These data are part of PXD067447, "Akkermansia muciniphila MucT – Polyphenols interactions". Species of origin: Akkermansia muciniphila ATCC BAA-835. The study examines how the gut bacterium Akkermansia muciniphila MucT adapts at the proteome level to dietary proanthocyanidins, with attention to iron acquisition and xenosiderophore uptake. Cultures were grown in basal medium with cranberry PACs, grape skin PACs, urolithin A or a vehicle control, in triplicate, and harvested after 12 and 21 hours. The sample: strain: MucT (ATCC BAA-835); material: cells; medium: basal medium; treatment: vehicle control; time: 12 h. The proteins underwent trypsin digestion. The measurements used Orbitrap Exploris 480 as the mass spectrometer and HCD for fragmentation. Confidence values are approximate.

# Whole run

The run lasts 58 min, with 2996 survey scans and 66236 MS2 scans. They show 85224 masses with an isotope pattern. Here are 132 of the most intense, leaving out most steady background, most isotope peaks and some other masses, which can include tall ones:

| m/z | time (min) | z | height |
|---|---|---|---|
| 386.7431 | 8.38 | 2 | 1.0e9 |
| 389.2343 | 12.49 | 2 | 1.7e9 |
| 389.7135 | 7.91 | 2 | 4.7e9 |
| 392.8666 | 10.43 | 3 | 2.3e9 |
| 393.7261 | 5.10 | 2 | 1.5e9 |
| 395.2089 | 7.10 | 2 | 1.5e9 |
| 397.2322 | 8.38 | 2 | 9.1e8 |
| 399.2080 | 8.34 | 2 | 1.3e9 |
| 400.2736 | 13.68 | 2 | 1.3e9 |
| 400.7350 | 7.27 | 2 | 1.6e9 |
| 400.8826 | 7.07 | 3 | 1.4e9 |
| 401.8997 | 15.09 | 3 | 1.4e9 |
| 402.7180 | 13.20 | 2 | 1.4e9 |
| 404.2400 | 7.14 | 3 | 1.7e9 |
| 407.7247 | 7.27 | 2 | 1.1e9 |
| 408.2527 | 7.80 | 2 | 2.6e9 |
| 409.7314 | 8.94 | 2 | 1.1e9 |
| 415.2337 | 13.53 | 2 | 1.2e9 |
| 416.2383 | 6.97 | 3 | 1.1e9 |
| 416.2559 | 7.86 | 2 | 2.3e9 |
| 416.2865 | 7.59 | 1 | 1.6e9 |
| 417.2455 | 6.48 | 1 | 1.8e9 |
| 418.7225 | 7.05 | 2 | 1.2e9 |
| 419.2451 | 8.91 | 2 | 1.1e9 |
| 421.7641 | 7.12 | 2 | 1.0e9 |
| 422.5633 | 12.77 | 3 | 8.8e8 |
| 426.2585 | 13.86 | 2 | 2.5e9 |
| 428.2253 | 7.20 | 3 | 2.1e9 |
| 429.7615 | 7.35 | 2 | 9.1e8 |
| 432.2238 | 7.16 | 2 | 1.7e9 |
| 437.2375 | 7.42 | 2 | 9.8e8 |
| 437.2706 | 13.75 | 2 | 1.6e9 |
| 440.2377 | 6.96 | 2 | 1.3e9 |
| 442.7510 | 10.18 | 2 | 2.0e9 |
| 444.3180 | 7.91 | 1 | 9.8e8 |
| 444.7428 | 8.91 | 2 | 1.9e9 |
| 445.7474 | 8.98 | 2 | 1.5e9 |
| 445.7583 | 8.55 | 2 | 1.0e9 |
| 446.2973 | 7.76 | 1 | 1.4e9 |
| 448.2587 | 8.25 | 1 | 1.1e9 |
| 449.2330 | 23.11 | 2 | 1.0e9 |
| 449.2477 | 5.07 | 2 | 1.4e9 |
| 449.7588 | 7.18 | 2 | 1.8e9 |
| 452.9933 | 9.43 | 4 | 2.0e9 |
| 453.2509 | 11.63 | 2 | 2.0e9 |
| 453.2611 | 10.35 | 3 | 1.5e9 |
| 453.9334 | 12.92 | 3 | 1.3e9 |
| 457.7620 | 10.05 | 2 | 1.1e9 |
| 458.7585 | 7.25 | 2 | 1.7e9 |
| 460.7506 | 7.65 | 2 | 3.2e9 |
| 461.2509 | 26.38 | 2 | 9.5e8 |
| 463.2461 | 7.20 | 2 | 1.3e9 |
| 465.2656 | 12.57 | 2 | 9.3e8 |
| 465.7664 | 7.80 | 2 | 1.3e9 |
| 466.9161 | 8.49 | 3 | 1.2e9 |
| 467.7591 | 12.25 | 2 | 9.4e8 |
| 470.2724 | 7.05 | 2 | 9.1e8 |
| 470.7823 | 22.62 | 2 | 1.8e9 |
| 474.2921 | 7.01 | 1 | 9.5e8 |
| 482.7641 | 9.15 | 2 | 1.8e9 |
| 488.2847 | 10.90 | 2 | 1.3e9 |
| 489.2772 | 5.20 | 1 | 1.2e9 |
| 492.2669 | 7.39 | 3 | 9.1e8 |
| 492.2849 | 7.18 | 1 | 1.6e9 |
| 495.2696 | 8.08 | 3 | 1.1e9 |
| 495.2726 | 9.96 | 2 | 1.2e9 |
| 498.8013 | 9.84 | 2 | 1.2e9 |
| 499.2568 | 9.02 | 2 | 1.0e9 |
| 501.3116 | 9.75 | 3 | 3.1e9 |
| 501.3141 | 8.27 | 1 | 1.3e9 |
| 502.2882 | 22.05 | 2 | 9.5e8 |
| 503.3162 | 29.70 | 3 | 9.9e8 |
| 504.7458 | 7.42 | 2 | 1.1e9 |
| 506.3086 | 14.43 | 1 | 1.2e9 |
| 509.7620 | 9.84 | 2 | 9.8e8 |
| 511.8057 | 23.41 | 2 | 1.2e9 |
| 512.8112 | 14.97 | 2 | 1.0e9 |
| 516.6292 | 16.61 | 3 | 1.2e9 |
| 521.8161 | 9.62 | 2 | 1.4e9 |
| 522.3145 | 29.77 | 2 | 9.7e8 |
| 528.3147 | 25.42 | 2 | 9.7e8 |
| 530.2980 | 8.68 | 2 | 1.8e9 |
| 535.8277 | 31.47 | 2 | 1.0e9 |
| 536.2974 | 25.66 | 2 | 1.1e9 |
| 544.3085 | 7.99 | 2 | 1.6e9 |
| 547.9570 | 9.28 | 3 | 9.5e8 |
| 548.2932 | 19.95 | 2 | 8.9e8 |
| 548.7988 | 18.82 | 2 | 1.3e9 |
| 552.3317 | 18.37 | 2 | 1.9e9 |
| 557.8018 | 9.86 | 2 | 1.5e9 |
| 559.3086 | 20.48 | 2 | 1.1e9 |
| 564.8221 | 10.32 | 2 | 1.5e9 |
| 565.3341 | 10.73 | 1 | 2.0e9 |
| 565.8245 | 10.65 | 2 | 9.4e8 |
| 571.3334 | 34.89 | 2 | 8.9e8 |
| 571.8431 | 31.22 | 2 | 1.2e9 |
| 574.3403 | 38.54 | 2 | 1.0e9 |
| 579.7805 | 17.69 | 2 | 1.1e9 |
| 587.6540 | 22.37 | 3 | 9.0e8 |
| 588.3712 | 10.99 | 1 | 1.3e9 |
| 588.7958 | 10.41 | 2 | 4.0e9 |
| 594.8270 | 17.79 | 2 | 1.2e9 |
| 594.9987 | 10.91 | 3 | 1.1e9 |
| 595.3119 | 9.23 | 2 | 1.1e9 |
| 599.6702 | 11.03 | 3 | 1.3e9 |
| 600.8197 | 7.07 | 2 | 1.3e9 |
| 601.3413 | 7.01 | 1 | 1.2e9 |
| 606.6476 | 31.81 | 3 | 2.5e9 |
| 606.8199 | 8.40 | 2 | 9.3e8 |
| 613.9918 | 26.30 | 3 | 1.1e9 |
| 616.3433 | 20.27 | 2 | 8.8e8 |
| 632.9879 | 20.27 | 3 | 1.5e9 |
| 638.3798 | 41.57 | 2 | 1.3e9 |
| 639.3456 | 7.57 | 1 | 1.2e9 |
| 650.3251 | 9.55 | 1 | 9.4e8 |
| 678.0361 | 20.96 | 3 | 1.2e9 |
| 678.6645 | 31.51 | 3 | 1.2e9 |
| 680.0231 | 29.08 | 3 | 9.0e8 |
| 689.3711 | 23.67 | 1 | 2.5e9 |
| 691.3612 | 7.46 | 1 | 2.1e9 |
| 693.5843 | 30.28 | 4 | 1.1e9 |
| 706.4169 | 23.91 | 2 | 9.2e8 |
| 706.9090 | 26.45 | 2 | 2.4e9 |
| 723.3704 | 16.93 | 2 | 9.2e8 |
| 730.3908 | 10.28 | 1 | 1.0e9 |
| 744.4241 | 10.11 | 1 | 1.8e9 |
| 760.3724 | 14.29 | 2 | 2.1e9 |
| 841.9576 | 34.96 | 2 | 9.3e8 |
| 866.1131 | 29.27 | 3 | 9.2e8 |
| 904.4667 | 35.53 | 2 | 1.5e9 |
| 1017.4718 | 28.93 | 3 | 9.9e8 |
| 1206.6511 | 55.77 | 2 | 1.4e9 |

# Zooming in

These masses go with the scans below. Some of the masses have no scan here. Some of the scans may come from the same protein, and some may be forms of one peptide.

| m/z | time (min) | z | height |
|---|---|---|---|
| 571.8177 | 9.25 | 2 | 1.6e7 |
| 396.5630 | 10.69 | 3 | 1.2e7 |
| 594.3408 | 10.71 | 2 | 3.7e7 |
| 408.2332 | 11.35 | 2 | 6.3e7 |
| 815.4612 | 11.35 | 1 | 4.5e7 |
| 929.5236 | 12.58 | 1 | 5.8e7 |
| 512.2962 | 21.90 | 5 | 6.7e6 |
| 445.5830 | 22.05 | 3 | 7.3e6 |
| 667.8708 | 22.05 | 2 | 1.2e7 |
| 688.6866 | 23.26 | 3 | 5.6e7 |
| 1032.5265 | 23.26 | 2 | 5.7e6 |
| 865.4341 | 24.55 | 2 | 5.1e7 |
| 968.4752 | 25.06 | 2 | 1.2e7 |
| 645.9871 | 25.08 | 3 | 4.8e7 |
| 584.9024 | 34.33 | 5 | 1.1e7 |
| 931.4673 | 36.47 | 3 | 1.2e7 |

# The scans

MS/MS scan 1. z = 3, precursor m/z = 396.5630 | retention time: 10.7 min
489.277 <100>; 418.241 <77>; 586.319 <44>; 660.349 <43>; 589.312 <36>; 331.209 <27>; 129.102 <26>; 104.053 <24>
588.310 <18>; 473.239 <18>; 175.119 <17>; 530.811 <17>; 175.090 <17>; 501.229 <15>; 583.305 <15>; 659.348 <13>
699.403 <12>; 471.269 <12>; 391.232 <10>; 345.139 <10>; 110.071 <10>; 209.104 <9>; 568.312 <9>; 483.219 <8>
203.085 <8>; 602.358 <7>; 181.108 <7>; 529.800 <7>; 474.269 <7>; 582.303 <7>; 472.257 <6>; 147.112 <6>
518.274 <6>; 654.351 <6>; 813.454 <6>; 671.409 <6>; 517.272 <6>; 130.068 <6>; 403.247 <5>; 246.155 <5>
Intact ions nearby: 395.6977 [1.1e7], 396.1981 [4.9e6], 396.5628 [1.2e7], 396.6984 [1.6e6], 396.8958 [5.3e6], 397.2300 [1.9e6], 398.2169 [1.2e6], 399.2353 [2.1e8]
Proposed peptide: IKSEGAIASGVR
Confidence in the match: strong, 90%
Protein: Alanine--tRNA ligase (alaS, B2UKT4)
Peak labels:
175.119,y1
331.209,y3
418.241,y4
489.277,y5
602.358,y6
586.319,b6
699.403,b7
471.269,y5-H2O
568.312,b6-H2O
671.409,a7
345.139,internal SEGA

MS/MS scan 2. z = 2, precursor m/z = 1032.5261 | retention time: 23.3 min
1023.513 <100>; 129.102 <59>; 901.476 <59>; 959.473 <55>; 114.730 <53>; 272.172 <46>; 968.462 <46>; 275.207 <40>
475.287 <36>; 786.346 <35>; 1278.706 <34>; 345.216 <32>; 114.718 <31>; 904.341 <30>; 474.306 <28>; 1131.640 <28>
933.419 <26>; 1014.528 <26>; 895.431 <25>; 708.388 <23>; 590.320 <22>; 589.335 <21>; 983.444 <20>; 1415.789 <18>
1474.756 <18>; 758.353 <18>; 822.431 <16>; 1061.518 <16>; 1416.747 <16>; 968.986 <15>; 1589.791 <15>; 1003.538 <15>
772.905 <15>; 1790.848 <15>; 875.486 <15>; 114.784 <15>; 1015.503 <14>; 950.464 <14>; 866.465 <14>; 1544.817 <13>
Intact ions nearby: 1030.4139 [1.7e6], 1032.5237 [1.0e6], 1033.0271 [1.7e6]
Proposed peptide: FDASVEHFKQTALDAEKK
Confidence in the match: very strong, 99%
Protein: Alanine--tRNA ligase (alaS, B2UKT4)
Peak labels:
275.207,y2
475.287,y4
590.320,y5
875.486,y8
1003.538,y9
1131.640,y10
1278.706,y11
1415.789,y12
708.388,y12²⁺
1544.817,y13
772.905,y13²⁺
822.431,y14²⁺
901.476,y16²⁺
786.346,b7
933.419,b8
1061.518,b9
1474.756,b13
1589.791,b14
895.431,b16²⁺
959.473,b17²⁺
129.102,y1-H2O
950.464,b17-H2O²⁺
758.353,a7
1023.513,p-H2O²⁺

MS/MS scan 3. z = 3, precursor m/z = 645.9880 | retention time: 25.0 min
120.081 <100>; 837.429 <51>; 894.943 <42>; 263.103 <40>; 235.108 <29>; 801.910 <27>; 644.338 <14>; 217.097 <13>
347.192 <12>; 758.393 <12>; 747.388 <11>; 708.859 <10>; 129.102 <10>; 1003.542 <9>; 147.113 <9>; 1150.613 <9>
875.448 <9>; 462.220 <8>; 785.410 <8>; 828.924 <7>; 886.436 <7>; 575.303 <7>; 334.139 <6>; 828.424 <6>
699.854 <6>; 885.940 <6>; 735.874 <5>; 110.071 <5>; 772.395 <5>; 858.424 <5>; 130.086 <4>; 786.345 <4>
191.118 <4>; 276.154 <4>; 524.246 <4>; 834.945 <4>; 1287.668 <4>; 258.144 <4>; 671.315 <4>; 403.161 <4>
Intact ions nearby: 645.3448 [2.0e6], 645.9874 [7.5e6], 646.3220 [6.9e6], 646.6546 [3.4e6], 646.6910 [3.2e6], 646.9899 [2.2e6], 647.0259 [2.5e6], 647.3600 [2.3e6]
Relative to scan 2, this peptide measures about 128.10 Da lighter. Recurring here: scan 2's b7. Shifted by that mass: that scan's y2 to 147.113 (y1 here), y4 to 347.192 (y3 here), y5 to 462.220 (y4 here), y8 to 747.388 (y7 here), y9 to 875.448 (y8 here).
Proposed peptide: FDASVEHFKQTALDAEK
Confidence in the match: very strong, 99%
Protein: Alanine--tRNA ligase (alaS, B2UKT4)
Peak labels:
147.113,y1
276.154,y2
347.192,y3
462.220,y4
575.303,y5
747.388,y7
875.448,y8
1003.542,y9
1150.613,y10
1287.668,y11
644.338,y11²⁺
708.859,y12²⁺
758.393,y13²⁺
801.910,y14²⁺
837.429,y15²⁺
894.943,y16²⁺
263.103,b2
334.139,b3
786.345,b7
129.102,y1-H2O
130.086,y1-NH3
258.144,y2-H2O
858.424,y8-NH3
699.854,y12-H2O²⁺
828.424,y15-H2O²⁺
885.940,y16-H2O²⁺
886.436,y16-NH3²⁺
403.161,b4-H2O
235.108,a2
110.071,immonium H
120.081,immonium F
828.924,y15-H2O²⁺ isotope

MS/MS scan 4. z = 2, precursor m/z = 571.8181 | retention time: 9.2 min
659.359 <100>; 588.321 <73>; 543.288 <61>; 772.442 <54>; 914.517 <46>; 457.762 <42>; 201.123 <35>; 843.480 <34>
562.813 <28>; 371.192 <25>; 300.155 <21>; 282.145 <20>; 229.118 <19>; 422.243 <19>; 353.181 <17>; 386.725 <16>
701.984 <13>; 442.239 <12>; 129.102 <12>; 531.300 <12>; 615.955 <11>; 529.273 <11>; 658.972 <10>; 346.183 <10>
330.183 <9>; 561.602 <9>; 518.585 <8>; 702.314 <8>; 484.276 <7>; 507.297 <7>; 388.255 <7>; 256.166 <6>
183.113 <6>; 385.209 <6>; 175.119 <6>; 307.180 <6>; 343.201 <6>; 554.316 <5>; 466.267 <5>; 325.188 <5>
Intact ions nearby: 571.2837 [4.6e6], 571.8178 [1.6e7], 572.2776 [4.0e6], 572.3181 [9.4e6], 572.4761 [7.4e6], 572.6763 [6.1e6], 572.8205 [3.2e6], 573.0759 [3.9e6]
Proposed peptide: EVAALAGGKGGGR
Confidence in the match: very strong, 99%
Protein: Alanine--tRNA ligase (alaS, B2UKT4)
Peak labels:
175.119,y1
346.183,y4
531.300,y6
588.321,y7
659.359,y8
330.183,y8²⁺
772.442,y9
386.725,y9²⁺
843.480,y10
422.243,y10²⁺
914.517,y11
457.762,y11²⁺
507.297,y12²⁺
229.118,b2
300.155,b3
371.192,b4
484.276,b5
282.145,b3-H2O
353.181,b4-H2O
466.267,b5-H2O
201.123,a2
562.813,p-H2O²⁺
256.166,internal AAL

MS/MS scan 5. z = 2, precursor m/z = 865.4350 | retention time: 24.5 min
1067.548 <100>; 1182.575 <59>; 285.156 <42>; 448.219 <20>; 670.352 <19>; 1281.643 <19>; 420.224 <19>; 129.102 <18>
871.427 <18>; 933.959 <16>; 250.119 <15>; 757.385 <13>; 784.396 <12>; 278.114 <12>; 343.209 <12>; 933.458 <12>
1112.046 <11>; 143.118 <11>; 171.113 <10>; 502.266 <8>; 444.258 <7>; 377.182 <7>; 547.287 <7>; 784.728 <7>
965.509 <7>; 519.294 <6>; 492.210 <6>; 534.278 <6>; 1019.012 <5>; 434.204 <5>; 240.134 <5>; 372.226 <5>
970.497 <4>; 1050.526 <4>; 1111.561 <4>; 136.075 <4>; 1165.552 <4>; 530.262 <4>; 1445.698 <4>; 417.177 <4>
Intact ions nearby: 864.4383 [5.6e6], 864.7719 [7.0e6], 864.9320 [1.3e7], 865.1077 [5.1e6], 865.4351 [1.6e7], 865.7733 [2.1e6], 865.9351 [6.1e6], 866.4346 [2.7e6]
Proposed peptide: GINYVDPVNSPETPAR at M+1
Confidence in the match: strong, 90%
Protein: Verru_Chthon cassette protein A (Amuc_0172, B2ULX2)
Peak labels:
343.209,y3
444.258,y4
670.352,y6
757.385,y7
871.427,y8
970.497,y9
1067.548,y10
534.278,y10²⁺
1182.575,y11
1281.643,y12
171.113,b2
285.156,b3
448.219,b4
547.287,b5
1050.526,y10-NH3
1165.552,y11-NH3
530.262,b5-NH3
143.118,a2
420.224,a4
519.294,a5
250.119,internal NY-CO
278.114,internal NY
377.182,internal NYV
492.210,internal NYVD
136.075,immonium Y

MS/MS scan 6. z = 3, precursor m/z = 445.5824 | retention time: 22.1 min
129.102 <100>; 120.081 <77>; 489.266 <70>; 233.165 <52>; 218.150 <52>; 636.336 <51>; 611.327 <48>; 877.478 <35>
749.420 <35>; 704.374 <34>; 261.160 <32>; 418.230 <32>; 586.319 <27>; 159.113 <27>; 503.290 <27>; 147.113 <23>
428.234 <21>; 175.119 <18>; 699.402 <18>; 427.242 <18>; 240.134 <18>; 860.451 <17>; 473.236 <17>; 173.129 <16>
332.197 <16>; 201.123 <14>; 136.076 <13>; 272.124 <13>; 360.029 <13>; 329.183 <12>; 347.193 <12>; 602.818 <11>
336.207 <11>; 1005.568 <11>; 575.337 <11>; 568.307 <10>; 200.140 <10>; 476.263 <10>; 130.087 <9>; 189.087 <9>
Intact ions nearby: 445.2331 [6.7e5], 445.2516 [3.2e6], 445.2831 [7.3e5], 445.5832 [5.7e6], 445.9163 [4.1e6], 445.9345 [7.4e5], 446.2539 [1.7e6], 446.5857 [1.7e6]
Proposed peptide: ISEKQLFAAEAK
Confidence in the match: very strong, 99%
Protein: Verru_Chthon cassette protein A (Amuc_0172, B2ULX2)
Peak labels:
147.113,y1
218.150,y2
347.193,y3
418.230,y4
489.266,y5
636.336,y6
749.420,y7
877.478,y8
1005.568,y9
503.290,y9²⁺
611.327,y11²⁺
201.123,b2
586.319,b5
699.402,b6
129.102,y1-H2O
130.087,y1-NH3
200.140,y2-H2O
329.183,y3-H2O
860.451,y8-NH3
602.818,y11-NH3²⁺
568.307,b5-H2O
173.129,a2
233.165,internal LF-CO
261.160,internal LF
272.124,internal AAE
332.197,internal LFA
473.236,internal SEKQ
120.081,immonium F

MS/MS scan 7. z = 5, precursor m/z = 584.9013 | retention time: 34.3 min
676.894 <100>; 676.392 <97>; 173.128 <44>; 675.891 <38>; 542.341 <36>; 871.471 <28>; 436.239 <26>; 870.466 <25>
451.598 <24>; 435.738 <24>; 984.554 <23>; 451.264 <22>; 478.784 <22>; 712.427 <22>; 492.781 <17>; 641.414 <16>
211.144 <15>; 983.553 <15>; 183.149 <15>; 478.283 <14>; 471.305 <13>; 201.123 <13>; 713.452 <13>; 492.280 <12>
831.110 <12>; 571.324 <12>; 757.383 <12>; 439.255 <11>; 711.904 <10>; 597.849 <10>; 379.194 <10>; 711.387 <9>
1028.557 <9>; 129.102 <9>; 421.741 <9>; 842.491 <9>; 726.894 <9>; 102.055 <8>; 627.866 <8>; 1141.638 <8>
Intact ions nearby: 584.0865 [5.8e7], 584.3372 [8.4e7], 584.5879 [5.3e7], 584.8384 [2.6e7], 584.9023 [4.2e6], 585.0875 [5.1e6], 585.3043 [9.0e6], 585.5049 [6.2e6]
Proposed peptide: TVNDSLARFDASVEHFKQTALDAEKK
Confidence in the match: weak, 60%
Protein: Alanine--tRNA ligase (alaS, B2UKT4), if the peptide is right
Peak labels:
831.110,y22³⁺
201.123,b2
129.102,y1-H2O
173.128,a2
102.055,immonium E

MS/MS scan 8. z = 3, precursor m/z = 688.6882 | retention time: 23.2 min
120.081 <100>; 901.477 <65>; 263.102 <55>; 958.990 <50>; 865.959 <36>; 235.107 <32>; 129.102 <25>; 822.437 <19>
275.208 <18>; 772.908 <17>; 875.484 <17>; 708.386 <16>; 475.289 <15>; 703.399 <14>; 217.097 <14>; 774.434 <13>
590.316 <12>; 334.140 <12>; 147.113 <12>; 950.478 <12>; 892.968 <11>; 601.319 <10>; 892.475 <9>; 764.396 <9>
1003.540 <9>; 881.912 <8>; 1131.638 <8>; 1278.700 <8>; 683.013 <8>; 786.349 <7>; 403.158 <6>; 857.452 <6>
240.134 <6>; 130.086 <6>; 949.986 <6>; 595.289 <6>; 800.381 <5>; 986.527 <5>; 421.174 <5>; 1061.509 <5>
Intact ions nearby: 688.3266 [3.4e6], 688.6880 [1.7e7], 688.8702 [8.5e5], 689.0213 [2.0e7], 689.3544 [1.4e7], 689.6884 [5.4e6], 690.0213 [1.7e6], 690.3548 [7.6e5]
The same neutral mass as scan 2, at another charge and at about the same time. The peaks in common include scan 2's y8, y9, y10, y11, y12²⁺, y13²⁺, y14²⁺ and y16²⁺.
Proposed peptide: FDASVEHFKQTALDAEKK
Confidence in the match: very strong, 99%
Protein: Alanine--tRNA ligase (alaS, B2UKT4)
Peak labels:
147.113,y1
275.208,y2
475.289,y4
590.316,y5
703.399,y6
774.434,y7
875.484,y8
1003.540,y9
1131.638,y10
1278.700,y11
708.386,y12²⁺
772.908,y13²⁺
822.437,y14²⁺
865.959,y15²⁺
901.477,y16²⁺
601.319,y16³⁺
958.990,y17²⁺
263.102,b2
334.140,b3
421.174,b4
786.349,b7
1061.509,b9
595.289,b10²⁺
129.102,y1-H2O
130.086,y1-NH3
986.527,y9-NH3
764.396,y13-NH3²⁺
857.452,y15-NH3²⁺
892.475,y16-H2O²⁺
892.968,y16-NH3²⁺
949.986,y17-H2O²⁺
403.158,b4-H2O
235.107,a2
683.013,p-NH3³⁺
120.081,immonium F

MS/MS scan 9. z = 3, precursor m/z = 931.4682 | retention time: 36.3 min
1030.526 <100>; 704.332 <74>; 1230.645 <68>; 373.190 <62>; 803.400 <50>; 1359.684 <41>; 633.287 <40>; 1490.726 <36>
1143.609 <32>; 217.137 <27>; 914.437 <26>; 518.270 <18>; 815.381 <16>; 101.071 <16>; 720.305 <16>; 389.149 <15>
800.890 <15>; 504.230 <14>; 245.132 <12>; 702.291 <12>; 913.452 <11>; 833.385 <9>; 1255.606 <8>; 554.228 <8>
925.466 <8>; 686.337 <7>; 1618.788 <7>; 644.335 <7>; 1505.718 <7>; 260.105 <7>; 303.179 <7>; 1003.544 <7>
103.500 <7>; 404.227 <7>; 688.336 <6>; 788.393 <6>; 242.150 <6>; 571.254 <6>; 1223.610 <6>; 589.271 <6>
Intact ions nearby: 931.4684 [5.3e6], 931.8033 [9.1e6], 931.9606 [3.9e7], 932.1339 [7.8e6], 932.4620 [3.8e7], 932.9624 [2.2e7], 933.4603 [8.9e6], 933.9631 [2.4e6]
Proposed peptide: TVNDSLARFDASVEHFKQTALDAEK
Confidence in the match: weak, 60%
Protein: Alanine--tRNA ligase (alaS, B2UKT4), if the peptide is right
Peak labels:
1003.544,y9
644.335,y11²⁺
1505.718,b14
1223.610,b22²⁺
925.466,p-H2O³⁺
101.071,immonium Q
Probably co-isolated: MIQMESLVQVADNTGAR [z=2] - b2 245.132, y3 303.179, b3 373.190, y4 404.227, b4 504.230, y5 518.270, y7 704.332, b6 720.305, y8 803.400, b7 833.385, y10 1030.526, y11 1143.609, y12 1230.645, y13 1359.684, y14 1490.726, y15 1618.788

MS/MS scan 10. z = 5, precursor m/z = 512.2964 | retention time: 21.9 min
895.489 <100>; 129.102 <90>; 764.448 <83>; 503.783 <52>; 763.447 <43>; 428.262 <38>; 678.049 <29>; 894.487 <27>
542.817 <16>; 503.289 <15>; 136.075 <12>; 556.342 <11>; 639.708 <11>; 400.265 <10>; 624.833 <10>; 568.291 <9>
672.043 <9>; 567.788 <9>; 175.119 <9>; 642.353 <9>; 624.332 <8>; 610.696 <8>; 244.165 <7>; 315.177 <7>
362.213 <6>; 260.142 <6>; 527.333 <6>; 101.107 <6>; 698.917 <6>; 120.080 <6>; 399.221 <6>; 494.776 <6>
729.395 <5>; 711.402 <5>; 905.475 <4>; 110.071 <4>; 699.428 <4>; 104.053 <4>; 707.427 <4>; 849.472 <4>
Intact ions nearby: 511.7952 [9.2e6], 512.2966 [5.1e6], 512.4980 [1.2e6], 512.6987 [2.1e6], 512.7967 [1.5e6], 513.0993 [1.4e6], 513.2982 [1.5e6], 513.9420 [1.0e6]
Proposed peptide: none found

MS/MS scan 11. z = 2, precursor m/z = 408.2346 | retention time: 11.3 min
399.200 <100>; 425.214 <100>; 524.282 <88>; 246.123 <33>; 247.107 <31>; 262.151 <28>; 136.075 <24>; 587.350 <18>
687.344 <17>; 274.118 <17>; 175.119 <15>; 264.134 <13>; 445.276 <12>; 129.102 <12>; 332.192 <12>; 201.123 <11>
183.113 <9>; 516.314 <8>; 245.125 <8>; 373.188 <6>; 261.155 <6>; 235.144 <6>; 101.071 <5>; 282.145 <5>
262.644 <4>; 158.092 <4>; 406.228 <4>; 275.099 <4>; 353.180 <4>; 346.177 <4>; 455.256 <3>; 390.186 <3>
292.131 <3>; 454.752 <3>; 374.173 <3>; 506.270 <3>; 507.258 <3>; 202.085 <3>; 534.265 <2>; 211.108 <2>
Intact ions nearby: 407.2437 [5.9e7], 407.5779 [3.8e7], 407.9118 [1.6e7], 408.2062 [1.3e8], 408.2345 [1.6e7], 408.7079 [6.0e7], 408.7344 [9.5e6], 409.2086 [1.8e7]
Against scan 4, the neutral mass is about 327.17 Da lighter. Moved by the same mass: that scan's y7 to 261.155 (y3 here), y8 to 332.192 (y4 here), y9 to 445.276 (y5 here), y10 to 516.314 (y6 here), y11 to 587.350 (y7 here).
Proposed peptide: EVAALAGGK
Confidence in the match: strong, 90%
Protein: Alanine--tRNA ligase (alaS, B2UKT4)
Peak labels:
261.155,y3
332.192,y4
445.276,y5
516.314,y6
587.350,y7
129.102,y1-H2O
211.108,b2-H2O
282.145,b3-H2O
353.180,b4-H2O
201.123,a2

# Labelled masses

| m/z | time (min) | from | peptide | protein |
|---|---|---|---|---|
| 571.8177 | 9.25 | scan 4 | EVAALAGGKGGGR | alaS |
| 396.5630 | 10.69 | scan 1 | IKSEGAIASGVR | alaS |
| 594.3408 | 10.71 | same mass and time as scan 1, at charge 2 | IKSEGAIASGVR | alaS |
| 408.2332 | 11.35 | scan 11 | EVAALAGGK | alaS |
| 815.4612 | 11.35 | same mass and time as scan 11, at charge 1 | EVAALAGGK | alaS |
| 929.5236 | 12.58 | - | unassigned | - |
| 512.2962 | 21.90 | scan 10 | unassigned | - |
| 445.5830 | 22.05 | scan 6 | ISEKQLFAAEAK | Verru_Chthon cassette protein A (B2ULX2) |
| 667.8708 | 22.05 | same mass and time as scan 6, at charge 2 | ISEKQLFAAEAK | Verru_Chthon cassette protein A (B2ULX2) |
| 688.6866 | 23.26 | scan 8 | FDASVEHFKQTALDAEKK | alaS |
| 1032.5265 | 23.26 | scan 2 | FDASVEHFKQTALDAEKK | alaS |
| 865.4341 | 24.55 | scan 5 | GINYVDPVNSPETPAR at M+1 | Verru_Chthon cassette protein A (B2ULX2) |
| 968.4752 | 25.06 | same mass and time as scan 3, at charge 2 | FDASVEHFKQTALDAEK | alaS |
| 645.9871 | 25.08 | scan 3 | FDASVEHFKQTALDAEK | alaS |
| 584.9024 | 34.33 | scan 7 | TVNDSLARFDASVEHFKQTALDAEKK (uncertain) | alaS, if the peptide is right |
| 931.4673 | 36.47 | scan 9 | TVNDSLARFDASVEHFKQTALDAEK (uncertain) | alaS, if the peptide is right |

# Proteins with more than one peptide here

- Scans 1, 2, 3, 4, 8 and 11: 5 peptides of Alanine--tRNA ligase (alaS, B2UKT4). These scans cover residues 711-722, 798-815 and 903-915 of its 942 residues. Scans 7 and 9 may belong here too.
- Scans 5 and 6: 2 peptides of Verru_Chthon cassette protein A (Amuc_0172, B2ULX2). These scans cover residues 47-58 and 1246-1261 of its 1299 residues.